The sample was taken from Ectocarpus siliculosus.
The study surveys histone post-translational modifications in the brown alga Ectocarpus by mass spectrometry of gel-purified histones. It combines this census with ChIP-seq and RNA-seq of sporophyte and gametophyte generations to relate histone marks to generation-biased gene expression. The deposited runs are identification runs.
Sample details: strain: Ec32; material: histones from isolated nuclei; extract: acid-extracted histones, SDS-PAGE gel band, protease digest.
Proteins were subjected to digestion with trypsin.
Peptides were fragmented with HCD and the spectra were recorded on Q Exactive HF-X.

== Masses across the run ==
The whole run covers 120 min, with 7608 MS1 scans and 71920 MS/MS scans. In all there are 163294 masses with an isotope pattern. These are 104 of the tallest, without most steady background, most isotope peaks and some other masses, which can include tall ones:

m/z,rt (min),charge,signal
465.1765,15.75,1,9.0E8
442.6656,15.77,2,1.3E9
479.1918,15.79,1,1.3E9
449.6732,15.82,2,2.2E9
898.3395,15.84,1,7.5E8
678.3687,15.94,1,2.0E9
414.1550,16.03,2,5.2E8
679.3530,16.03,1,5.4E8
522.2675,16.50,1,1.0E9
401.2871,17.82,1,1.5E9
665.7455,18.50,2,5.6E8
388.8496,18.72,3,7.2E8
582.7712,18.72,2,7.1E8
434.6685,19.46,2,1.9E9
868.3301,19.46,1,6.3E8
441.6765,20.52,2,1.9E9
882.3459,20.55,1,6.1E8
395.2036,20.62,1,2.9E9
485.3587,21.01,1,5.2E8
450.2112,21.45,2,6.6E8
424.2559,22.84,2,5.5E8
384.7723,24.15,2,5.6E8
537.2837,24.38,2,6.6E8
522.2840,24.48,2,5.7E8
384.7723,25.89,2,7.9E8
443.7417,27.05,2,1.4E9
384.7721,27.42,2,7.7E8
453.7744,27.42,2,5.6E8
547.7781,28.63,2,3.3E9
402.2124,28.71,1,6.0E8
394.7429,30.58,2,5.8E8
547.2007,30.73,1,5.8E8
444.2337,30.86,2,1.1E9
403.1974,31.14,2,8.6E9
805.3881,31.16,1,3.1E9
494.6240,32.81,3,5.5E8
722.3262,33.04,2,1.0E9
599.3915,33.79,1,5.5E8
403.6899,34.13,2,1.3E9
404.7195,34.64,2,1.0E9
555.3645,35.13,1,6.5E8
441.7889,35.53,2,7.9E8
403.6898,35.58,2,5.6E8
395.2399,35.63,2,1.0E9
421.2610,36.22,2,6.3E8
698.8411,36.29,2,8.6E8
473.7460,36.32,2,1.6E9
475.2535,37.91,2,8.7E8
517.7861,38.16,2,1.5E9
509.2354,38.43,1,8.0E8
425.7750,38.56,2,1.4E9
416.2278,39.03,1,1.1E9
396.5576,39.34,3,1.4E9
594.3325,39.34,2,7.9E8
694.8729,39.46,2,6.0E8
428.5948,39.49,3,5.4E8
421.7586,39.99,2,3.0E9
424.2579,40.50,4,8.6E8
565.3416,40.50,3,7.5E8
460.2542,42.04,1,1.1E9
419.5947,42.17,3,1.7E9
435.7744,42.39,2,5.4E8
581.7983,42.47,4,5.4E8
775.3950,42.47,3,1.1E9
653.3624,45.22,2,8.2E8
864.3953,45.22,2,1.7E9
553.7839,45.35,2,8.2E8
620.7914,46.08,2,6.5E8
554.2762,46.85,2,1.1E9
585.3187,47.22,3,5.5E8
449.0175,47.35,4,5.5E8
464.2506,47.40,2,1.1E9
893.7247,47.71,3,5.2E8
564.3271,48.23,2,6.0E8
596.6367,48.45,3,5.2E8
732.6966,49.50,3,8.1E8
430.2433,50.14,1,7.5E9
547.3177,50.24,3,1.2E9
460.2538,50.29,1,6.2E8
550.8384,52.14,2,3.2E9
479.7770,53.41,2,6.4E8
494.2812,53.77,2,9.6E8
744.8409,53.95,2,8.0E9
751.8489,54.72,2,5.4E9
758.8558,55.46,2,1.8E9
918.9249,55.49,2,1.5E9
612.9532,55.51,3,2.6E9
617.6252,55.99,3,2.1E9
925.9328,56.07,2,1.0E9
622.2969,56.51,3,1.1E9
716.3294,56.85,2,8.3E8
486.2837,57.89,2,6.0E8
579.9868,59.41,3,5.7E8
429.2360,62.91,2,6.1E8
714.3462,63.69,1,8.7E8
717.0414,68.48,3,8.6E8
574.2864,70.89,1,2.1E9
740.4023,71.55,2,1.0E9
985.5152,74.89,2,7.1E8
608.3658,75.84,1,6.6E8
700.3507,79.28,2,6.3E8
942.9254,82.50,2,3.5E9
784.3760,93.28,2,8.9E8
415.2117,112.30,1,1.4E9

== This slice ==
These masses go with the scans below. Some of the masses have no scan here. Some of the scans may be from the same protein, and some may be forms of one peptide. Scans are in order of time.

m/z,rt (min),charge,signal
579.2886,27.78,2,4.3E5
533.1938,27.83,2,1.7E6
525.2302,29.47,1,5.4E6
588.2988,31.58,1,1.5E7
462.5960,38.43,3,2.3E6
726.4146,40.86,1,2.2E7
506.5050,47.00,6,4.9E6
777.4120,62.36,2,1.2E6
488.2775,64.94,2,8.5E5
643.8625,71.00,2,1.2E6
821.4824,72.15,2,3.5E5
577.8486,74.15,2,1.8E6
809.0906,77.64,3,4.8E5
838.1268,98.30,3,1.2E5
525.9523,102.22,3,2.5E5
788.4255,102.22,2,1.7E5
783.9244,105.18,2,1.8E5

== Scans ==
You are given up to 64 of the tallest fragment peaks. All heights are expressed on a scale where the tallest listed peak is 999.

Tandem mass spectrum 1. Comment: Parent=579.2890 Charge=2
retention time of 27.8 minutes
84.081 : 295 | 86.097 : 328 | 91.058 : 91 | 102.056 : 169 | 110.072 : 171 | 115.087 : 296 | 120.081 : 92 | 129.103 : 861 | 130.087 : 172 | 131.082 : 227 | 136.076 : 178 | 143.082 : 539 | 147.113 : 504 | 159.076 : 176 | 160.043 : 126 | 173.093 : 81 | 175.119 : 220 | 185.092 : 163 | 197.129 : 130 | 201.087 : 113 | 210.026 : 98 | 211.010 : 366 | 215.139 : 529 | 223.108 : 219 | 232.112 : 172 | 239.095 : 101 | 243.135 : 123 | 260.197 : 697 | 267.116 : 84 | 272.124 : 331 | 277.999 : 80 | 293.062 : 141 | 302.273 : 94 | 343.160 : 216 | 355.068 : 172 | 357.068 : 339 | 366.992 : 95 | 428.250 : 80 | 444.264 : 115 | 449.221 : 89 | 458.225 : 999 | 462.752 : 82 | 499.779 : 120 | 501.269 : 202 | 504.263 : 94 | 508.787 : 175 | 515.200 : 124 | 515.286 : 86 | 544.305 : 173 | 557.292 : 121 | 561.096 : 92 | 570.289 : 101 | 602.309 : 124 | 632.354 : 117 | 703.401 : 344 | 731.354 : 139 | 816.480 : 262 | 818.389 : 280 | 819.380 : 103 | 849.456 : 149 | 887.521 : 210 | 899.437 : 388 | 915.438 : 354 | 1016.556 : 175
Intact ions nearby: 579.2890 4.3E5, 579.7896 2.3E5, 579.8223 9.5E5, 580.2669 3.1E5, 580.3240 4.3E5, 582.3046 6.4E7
Ions assigned: 147.113 y1+ +K, 501.269 y4+ +PQE, 602.309 y5+ +T, 731.354 y6+ +E, 818.389 y7+ +S, 915.438 y8+ +P, 458.225 y8++, 243.135 b2+ +EI, 129.103 y1-H2O+, 130.087 y1-NH3+, 449.221 y8-H2O++, 102.056 a1+, 215.139 a2+, 570.289 prec-H2O++, 84.081 imm K-NH3, 86.097 imm L/I
Suggested sequence: EIPSETPQEK
Assignment confidence: confident, 99%
Also possible: none in contention
From: HTH La-type RNA-binding domain-containing protein (Esi_0314_0021, D8LL21)
Probable second peptide in the scan: AAEALAKEDLK (2+), giving 143.082 b2+, 260.197 y2+, 272.124 b3+, 343.160 b4+, 504.263 y4+, 703.401 y6+, 816.480 y7+, 887.521 y8+, 1016.556 y9+

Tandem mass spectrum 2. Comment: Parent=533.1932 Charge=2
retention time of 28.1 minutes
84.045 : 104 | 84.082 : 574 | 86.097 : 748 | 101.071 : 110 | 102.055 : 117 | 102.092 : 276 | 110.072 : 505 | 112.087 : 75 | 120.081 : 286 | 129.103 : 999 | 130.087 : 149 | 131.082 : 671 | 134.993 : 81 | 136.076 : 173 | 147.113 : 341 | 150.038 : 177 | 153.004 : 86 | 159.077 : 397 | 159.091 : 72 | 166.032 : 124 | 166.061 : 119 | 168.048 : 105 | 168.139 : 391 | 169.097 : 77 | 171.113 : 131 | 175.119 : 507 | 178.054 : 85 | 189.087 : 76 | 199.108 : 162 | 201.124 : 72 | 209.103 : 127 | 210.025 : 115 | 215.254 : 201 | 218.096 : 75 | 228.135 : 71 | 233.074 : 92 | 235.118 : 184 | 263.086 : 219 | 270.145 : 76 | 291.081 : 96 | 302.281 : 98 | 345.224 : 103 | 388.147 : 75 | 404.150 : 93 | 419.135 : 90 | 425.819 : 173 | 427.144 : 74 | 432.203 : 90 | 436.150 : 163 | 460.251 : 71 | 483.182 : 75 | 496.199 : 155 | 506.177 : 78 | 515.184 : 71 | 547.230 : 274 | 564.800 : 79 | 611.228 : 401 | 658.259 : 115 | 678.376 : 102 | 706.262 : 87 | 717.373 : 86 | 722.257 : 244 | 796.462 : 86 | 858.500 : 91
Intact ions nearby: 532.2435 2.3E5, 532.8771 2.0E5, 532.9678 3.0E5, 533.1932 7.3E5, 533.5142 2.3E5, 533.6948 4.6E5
Ions assigned: none
Suggested sequence: no confident match

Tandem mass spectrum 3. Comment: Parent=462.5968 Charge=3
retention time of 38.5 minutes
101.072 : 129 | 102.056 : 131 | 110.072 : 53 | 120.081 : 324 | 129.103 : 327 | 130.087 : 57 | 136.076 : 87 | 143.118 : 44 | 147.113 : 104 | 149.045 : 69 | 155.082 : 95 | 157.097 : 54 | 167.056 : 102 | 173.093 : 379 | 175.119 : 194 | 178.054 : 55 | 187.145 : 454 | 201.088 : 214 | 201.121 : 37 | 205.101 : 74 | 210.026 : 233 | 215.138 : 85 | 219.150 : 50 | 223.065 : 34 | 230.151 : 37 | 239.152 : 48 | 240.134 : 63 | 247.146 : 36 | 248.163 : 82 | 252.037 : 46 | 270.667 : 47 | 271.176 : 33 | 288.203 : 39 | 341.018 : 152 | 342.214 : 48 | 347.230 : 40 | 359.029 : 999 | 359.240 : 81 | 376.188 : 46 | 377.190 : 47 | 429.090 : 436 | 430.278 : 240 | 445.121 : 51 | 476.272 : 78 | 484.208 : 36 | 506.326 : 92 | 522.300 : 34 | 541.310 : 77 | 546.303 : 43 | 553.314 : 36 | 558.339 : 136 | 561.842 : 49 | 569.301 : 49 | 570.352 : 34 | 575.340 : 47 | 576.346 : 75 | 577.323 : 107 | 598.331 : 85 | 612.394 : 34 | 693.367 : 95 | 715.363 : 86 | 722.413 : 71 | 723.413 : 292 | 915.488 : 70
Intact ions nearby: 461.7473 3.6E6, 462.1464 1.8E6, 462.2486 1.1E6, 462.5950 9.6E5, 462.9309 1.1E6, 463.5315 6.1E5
Ions assigned: 175.119 y1+ +R, 288.203 y2+ +I, 359.240 y3+ +A, 430.278 y4+ +A, 558.339 y5+ +Q, 915.488 y8+ +EDI, 522.300 y9++ +K, 215.138 b2+ +TL, 715.363 b6+, 271.176 y2-NH3+, 342.214 y3-NH3+, 541.310 y5-NH3+, 577.323 y10-H2O++, 187.145 a2+, 101.072 imm Q, 102.056 imm E
Suggested sequence: TLQKEDIQAAIR
Assignment confidence: confident, 99%
Also possible: none in contention
From: Transcription factor CBF/NF-Y/archaeal histone domain-containing protein (Esi_0349_0024, D7FYP7)

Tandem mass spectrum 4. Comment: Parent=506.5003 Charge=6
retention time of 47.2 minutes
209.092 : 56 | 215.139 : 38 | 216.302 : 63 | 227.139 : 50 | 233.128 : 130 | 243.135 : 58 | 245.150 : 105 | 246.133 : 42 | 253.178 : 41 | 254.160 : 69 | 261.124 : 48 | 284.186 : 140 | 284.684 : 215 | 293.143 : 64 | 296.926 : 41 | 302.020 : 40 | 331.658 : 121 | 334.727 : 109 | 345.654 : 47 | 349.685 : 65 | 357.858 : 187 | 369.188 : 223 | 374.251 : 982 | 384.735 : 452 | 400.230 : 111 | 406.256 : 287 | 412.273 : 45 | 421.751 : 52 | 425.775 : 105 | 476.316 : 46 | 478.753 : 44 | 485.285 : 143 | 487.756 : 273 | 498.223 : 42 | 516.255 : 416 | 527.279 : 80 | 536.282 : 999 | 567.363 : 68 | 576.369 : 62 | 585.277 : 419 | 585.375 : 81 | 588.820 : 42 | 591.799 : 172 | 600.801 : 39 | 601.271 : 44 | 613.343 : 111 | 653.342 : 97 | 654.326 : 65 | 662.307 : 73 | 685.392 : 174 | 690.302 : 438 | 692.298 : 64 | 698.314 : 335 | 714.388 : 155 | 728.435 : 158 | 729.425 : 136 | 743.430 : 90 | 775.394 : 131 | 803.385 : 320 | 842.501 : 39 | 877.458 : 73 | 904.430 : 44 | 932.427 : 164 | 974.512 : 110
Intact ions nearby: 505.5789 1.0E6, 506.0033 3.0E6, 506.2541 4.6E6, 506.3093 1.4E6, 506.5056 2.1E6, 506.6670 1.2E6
Ions assigned: none
Suggested sequence: not identified

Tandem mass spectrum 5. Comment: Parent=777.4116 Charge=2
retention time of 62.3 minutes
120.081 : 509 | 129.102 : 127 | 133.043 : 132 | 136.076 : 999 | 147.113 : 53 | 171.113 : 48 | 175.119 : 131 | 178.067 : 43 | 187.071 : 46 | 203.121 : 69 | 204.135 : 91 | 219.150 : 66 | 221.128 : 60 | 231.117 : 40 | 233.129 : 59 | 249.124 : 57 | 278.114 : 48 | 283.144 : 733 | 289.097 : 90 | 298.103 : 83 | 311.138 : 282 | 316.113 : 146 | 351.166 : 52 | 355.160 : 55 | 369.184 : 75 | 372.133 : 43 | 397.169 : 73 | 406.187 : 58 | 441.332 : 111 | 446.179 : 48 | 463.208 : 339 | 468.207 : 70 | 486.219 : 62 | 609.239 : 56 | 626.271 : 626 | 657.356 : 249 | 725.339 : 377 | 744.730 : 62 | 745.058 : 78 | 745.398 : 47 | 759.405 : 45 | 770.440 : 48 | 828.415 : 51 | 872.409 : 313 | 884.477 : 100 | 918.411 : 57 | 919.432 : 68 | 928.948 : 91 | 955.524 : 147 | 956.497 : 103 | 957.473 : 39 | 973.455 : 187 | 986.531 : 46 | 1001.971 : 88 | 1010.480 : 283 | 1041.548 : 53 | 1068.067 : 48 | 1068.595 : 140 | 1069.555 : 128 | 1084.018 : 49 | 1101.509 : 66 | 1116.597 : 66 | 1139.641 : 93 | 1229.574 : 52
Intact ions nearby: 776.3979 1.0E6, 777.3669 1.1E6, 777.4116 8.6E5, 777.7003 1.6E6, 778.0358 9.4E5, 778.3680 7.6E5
Ions assigned: 147.113 y1+ +K, 204.135 y2+ +G, 657.356 y6+, 770.440 y7+ +L, 884.477 y8+ +N, 955.524 y9+ +A, 1068.595 y10+ +L, 1139.641 y11+ +A, 187.071 b2+ +EG, 316.113 b3+ +E, 486.219 b5+ +VA, 129.102 y1-H2O+, 298.103 b3-H2O+, 397.169 b4-H2O+, 468.207 b5-H2O+
Suggested sequence: EGEVALANLPEQVGK
Assignment confidence: confident, 99%
Also possible: none in contention
From: Proteasome activator PA28 C-terminal domain-containing protein (Esi_0638_0004, D7G5E6)

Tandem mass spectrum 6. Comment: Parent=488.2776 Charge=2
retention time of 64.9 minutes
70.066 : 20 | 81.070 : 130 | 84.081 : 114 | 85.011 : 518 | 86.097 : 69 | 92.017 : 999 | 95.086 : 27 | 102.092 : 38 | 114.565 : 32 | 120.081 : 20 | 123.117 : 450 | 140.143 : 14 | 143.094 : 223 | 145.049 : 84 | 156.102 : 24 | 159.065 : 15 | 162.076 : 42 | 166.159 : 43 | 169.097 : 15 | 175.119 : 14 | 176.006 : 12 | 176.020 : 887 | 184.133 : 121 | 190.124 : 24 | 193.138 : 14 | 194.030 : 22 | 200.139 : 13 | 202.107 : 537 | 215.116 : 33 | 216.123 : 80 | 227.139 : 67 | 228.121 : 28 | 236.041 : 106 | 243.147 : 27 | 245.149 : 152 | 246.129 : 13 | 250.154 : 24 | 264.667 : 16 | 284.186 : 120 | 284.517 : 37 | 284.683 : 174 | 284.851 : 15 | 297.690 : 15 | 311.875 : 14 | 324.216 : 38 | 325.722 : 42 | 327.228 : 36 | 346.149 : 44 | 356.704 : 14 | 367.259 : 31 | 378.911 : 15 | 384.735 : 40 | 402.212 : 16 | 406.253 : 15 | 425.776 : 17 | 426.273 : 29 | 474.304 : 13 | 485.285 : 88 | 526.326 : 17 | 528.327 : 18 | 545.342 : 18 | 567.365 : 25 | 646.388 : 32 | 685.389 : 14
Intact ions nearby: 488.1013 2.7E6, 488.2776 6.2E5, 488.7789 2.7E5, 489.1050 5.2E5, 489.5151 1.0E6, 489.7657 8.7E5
Ions assigned: 175.119 y1+ +R, 474.304 y4+ +ISV, 545.342 y5+ +A, 646.388 y6+ +T, 86.097 imm L/I
Suggested sequence: (+42.01)-SSLTAISVR
Assignment confidence: fairly confident, 90%
Also possible: none in contention
From: Proteasome activator PA28 C-terminal domain-containing protein (Esi_0638_0004, D7G5E6)

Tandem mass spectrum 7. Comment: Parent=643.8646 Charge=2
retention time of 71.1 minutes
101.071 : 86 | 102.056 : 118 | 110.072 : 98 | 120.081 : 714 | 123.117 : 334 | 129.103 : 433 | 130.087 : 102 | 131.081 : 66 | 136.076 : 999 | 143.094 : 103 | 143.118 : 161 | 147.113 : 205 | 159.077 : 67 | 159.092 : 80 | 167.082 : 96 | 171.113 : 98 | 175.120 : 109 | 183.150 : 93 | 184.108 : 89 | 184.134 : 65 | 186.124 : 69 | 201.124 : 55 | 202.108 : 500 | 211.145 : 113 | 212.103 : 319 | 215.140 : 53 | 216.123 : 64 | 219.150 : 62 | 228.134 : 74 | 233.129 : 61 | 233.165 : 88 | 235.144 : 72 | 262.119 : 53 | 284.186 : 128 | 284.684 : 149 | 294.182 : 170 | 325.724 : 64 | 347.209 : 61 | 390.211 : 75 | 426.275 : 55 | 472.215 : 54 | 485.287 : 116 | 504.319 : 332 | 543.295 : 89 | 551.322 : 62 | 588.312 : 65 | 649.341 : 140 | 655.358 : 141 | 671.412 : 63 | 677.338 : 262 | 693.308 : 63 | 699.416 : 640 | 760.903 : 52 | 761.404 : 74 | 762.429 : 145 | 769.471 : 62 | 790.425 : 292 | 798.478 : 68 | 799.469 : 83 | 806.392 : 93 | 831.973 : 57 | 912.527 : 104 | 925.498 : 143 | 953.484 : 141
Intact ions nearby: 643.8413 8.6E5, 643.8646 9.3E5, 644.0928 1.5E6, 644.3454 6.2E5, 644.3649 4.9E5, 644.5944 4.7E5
Ions assigned: 175.120 y1+ +R, 390.211 y4+ +GTG, 699.416 y7+ +PLV, 798.478 y8+ +V, 912.527 y9+ +N, 171.113 b2+ +LG, 228.134 b3+ +G, 588.312 b6+ +FNV, 472.215 b5-NH3+, 143.118 a2+, 262.119 int(GGF), 120.081 imm F
Suggested sequence: LGGFNVPLVGTGR
Assignment confidence: confident, 99%
Also possible: none in contention
From: C2 domain-containing protein (Esi_0145_0010, D8LF87)
Probable second peptide in the scan: FRGTGSAIYVPNPTWGNHIPIFK (4+), giving 147.113 y1+, 294.182 y2+, 504.319 y4+, 677.338 b7+, 790.425 b8+, 953.484 b9+

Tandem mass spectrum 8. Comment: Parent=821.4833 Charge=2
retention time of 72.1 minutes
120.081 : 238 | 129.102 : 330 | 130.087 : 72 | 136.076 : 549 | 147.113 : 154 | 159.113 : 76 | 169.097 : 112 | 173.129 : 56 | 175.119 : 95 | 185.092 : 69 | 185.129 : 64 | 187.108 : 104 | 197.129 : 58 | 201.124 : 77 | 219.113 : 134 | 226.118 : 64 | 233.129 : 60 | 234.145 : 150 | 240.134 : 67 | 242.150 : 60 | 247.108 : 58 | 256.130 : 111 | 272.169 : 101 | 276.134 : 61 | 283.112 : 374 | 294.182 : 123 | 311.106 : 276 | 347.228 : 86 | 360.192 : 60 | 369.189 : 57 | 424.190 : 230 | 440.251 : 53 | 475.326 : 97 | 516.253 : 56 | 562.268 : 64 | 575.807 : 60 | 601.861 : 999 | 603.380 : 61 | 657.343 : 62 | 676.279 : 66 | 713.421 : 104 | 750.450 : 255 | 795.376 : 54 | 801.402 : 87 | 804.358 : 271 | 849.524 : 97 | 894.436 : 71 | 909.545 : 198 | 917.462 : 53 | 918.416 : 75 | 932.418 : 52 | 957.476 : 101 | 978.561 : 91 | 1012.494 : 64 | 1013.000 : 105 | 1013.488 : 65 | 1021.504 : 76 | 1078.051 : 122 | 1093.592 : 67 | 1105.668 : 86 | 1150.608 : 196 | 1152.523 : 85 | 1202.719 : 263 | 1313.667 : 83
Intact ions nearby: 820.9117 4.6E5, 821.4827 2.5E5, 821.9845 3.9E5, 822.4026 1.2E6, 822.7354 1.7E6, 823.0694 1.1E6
Ions assigned: 147.113 y1+ +K, 713.421 y7+, 909.545 y9+ +PV, 1105.668 y11+ +PV, 1202.719 y12+ +P, 601.861 y12++, 185.129 b2+ +AL, 440.251 b5+ +SPA, 129.102 y1-H2O+, 130.087 y1-NH3+, 242.150 int(AGI), 256.130 int(SPA), 294.182 int(PPV)
Suggested sequence: ALSPAPPVPVPVAGIEK
Assignment confidence: fairly confident, 90%
Also possible: none in contention
From: Chloride channel protein (Esi_0026_0035, D8LJI7)
Probable second peptide in the scan: M(+15.99)YIQDKVEEYGDEVFQKLSK (3+), giving 234.145 y2+, 311.106 b2+, 347.228 y3+, 424.190 b3+, 475.326 y4+, 603.380 y5+, 750.450 y6+, 795.376 b6+, 849.524 y7+, 894.436 b7+, 978.561 y8+, 1093.592 y9+, 1150.608 y10+, 1152.523 b9+

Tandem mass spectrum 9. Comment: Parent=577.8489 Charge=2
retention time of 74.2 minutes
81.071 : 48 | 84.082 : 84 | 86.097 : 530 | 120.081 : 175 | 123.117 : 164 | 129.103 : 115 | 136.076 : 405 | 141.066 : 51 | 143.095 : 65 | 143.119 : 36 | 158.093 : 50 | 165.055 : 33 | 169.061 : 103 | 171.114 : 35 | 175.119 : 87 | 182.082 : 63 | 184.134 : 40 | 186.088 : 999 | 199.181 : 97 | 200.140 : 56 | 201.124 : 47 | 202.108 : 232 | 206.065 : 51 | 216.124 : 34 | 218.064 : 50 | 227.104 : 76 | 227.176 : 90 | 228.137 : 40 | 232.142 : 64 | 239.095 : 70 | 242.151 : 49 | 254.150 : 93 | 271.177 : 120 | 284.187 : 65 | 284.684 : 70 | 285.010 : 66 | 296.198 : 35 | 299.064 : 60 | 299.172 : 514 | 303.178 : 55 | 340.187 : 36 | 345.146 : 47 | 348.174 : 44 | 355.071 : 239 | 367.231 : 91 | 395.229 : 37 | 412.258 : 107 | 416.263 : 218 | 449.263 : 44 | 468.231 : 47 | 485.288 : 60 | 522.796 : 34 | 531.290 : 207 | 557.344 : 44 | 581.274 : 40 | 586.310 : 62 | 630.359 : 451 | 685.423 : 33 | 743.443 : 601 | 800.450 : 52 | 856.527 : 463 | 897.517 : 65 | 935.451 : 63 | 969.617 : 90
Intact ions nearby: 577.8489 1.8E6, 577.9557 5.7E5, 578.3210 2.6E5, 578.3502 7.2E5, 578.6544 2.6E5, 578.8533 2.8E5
Ions assigned: 175.119 y1+ +R, 232.142 y2+ +G, 303.178 y3+ +A, 416.263 y4+ +L, 531.290 y5+ +D, 630.359 y6+ +V, 743.443 y7+ +L, 856.527 y8+ +L, 969.617 y9+ +I, 186.088 b2+ +AN, 299.172 b3+ +I, 412.258 b4+ +L, 169.061 b2-NH3+, 395.229 b4-NH3+, 158.093 a2+, 271.177 a3+, 199.181 int(IL-CO), 200.140 int(NI-CO), 227.176 int(IL), 228.137 int(NI), 242.151 int(LAG), 86.097 imm L/I
Suggested sequence: ANILLVDLAGR
Assignment confidence: confident, 99%
Also possible: none in contention
From: C2 domain-containing protein (Esi_0145_0010, D8LF87)

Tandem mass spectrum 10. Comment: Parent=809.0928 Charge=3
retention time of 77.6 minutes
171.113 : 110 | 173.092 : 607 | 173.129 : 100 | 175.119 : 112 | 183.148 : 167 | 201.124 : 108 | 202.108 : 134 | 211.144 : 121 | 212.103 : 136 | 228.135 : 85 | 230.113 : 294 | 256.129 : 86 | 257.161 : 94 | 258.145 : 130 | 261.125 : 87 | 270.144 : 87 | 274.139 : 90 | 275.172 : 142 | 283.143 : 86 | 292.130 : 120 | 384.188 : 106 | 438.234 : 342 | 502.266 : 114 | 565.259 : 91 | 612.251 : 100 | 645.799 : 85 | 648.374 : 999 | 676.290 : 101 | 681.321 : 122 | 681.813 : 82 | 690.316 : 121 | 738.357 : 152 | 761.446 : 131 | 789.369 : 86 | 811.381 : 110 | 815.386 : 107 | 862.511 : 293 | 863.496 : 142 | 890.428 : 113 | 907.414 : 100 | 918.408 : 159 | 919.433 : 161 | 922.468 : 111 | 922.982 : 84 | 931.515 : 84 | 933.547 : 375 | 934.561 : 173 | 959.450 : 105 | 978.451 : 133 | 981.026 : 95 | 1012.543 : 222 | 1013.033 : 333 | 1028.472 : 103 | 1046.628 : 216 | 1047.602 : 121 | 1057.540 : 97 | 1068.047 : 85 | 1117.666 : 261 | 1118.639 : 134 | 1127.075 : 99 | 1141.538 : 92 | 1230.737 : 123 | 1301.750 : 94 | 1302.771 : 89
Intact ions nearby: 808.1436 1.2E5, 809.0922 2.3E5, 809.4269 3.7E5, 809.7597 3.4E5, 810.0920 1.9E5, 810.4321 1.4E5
Ions assigned: 275.172 y2+ +QK, 438.234 y3+ +Y, 648.374 y5+ +PI, 761.446 y6+ +L, 862.511 y7+ +T, 933.547 y8+ +A, 1046.628 y9+ +L, 1117.666 y10+ +A, 1230.737 y11+ +L, 1012.543 y17++, 1127.075 y19++ +TQ, 173.092 b2+ +TA, 274.139 b3+ +T, 565.259 b5+ +QY, 690.316 b12++, 257.161 y2-H2O+, 258.145 y2-NH3+, 1068.047 y18-NH3++, 256.129 b3-H2O+, 384.188 b4-H2O+, 676.290 b6-NH3+, 645.799 b11-H2O++, 681.321 b12-H2O++, 681.813 b12-NH3++, 738.357 b13-NH3++, 183.148 int(LP-CO), 211.144 int(LP), 212.103 int(TQ-H2O), 230.113 int(TQ), 292.130 int(QY), 502.266 int(PIYQ)
Suggested sequence: TATQYQM(+15.99)FHALALATLPIYQK
Assignment confidence: confident, 99%
Also possible: none in contention
From: Uncharacterized protein (Esi_0186_0003, D8LH09)

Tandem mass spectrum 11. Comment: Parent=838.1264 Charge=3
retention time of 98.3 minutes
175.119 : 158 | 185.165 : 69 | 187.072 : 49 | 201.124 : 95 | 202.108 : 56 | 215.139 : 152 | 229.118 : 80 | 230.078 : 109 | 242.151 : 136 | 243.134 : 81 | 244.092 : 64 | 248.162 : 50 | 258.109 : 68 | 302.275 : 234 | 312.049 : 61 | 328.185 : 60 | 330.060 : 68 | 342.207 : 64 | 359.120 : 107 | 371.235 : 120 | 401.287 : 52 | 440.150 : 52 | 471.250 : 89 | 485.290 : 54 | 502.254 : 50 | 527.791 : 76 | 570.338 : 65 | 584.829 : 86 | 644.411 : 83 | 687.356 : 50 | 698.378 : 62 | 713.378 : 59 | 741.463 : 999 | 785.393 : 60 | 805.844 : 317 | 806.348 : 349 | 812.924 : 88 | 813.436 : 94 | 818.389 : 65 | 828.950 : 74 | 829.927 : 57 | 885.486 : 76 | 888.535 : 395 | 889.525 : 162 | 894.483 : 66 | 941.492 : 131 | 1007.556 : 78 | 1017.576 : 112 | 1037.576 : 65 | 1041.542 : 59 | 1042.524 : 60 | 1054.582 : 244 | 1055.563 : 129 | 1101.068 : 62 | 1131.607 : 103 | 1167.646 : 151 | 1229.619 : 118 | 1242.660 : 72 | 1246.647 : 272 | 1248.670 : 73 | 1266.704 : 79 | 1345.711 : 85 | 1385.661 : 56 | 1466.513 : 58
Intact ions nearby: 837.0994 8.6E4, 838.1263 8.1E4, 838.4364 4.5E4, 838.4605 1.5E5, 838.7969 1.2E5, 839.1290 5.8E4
Ions assigned: 175.119 y1+ +R, 401.287 y3+ +LI, 644.411 y6+ +GSV, 741.463 y7+ +P, 371.235 y7++, 888.535 y8+ +F, 1017.576 y9+ +E, 1131.607 y10+ +N, 1246.647 y11+ +D, 1345.711 y12+ +V, 242.151 b2+ +LQ, 713.378 b6+, 941.492 b8+ +LD, 471.250 b8++, 1054.582 b9+ +L, 527.791 b9++, 1167.646 b10+ +L, 812.924 b14++, 1229.619 y11-NH3+, 201.124 int(LD-CO), 229.118 int(LD), 230.078 int(DN), 244.092 int(NE), 258.109 int(QE), 328.185 int(VLD), 359.120 int(DNE)
Suggested sequence: LQEDKVLDLLVDNEFPGSVLIR
Assignment confidence: confident, 99%
Also possible: none in contention
From: C2 domain-containing protein (Esi_0145_0010, D8LF87)

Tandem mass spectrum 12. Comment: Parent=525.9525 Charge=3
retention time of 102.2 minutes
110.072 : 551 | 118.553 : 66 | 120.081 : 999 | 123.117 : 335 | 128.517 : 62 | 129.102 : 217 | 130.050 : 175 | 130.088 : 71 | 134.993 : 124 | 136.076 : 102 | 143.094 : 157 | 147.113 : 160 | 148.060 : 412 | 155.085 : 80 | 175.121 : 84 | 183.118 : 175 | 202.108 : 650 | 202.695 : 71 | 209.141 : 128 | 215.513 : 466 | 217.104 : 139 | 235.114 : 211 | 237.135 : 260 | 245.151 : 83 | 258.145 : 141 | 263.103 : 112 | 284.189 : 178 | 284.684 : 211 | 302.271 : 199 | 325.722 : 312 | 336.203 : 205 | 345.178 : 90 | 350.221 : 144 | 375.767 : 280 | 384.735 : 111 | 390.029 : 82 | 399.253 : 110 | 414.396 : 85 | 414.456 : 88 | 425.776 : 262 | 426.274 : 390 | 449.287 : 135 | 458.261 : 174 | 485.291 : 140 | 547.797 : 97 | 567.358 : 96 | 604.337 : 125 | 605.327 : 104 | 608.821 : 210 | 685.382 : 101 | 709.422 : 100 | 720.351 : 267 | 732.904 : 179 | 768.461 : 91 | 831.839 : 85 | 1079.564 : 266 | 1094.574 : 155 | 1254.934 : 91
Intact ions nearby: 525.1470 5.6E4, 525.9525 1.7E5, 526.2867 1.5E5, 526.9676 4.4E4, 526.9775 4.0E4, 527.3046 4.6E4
Ions assigned: 148.060 y1+ +E, 709.422 y6+, 345.178 b3+ +KTD, 458.261 b4+ +I, 605.327 b5+ +F, 720.351 b6+ +D, 1079.564 b9+ +FLV, 608.821 b10++ +H, 130.050 y1-H2O+, 336.203 int(VHV), 350.221 int(LVH), 449.287 int(LVHV), 110.072 imm H, 120.081 imm F
Suggested sequence: KTDIFDFLVHVIE
Assignment confidence: confident, 99%
Also possible: none in contention
From: a variant or close relative of Transcription factor CBF/NF-Y/archaeal histone domain-containing protein (Esi_0349_0024, D7FYP7)

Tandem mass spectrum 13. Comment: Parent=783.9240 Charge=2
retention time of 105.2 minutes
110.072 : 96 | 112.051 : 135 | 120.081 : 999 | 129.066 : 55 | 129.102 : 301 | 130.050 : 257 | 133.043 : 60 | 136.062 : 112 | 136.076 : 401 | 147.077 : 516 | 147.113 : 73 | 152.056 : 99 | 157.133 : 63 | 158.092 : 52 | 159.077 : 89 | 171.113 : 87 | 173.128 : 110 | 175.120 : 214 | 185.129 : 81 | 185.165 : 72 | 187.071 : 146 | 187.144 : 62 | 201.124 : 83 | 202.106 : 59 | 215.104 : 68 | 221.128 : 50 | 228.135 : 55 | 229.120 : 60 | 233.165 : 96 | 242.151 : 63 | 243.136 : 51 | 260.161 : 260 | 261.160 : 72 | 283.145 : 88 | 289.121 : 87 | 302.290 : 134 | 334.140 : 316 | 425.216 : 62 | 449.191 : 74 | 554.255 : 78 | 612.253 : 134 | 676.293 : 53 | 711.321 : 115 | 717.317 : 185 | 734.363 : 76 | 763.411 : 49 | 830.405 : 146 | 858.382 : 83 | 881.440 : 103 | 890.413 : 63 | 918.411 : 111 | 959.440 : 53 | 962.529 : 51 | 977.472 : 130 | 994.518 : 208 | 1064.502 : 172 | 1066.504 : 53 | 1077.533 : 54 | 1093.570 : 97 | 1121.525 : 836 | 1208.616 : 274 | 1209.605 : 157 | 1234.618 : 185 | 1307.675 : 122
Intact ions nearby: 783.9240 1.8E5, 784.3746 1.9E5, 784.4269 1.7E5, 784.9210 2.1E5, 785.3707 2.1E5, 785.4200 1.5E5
Ions assigned: 147.077 y1+ +Q, 260.161 y2+ +I, 734.363 b6+, 881.440 b7+ +F, 994.518 b8+ +L, 1208.616 b10+ +VD, 1307.675 b11+ +V, 129.066 y1-H2O+, 130.050 y1-NH3+, 242.151 y2-H2O+, 243.136 y2-NH3+, 120.081 imm F
Suggested sequence: KTEIFDFLVDVIQ
Assignment confidence: confident, 99%
Also possible: none in contention
From: Transcription factor CBF/NF-Y/archaeal histone domain-containing protein (Esi_0349_0024, D7FYP7)
Probable second peptide in the scan: DAFLGSFLYEYSR (2+), giving 175.120 y1+, 187.071 b2+, 334.140 b3+, 425.216 y3+, 554.255 y4+, 717.317 y5+, 830.405 y6+, 977.472 y7+, 1064.502 y8+, 1121.525 y9+

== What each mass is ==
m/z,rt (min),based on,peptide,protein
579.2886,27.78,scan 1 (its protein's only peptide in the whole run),EIPSETPQEK,HTH La-type RNA-binding domain-containing protein (D8LL21) (rests on one peptide)
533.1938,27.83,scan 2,not assigned,-
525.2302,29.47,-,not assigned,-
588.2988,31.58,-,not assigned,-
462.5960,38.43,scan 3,TLQKEDIQAAIR,Transcription factor CBF/NF-Y/archaeal histone domain-containing protein (D7FYP7)
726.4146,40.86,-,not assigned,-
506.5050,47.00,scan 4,not assigned,-
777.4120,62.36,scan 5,EGEVALANLPEQVGK,Proteasome activator PA28 C-terminal domain-containing protein (D7G5E6)
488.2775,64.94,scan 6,(+42.01)-SSLTAISVR,Proteasome activator PA28 C-terminal domain-containing protein (D7G5E6)
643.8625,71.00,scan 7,LGGFNVPLVGTGR,C2 domain-containing protein (D8LF87)
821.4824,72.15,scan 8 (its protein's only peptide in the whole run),ALSPAPPVPVPVAGIEK,Chloride channel protein (D8LJI7) (rests on one peptide)
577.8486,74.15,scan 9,ANILLVDLAGR,C2 domain-containing protein (D8LF87)
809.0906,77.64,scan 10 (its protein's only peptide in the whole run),TATQYQM(+15.99)FHALALATLPIYQK,Uncharacterized protein (D8LH09) (rests on one peptide)
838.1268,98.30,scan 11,LQEDKVLDLLVDNEFPGSVLIR,C2 domain-containing protein (D8LF87)
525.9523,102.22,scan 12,KTDIFDFLVHVIE,a variant or close relative of Transcription factor CBF/NF-Y/archaeal histone domain-containing protein (D7FYP7)
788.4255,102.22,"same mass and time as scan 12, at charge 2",KTDIFDFLVHVIE,a variant or close relative of Transcription factor CBF/NF-Y/archaeal histone domain-containing protein (D7FYP7)
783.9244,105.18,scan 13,KTEIFDFLVDVIQ,Transcription factor CBF/NF-Y/archaeal histone domain-containing protein (D7FYP7)

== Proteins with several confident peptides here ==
- Scans 3, 12 and 13: 3 peptides of Transcription factor CBF/NF-Y/archaeal histone domain-containing protein (Esi_0349_0024, D7FYP7) or of its close relatives.
- Scans 5 and 6: 2 peptides of Proteasome activator PA28 C-terminal domain-containing protein (Esi_0638_0004, D7G5E6). These scans cover residues 2-25 of its 244 residues.
- Scans 7, 9 and 11: 3 peptides of C2 domain-containing protein (Esi_0145_0010, D8LF87). These scans cover residues 316-326, 1108-1129 and 1274-1286 of its 2229 residues.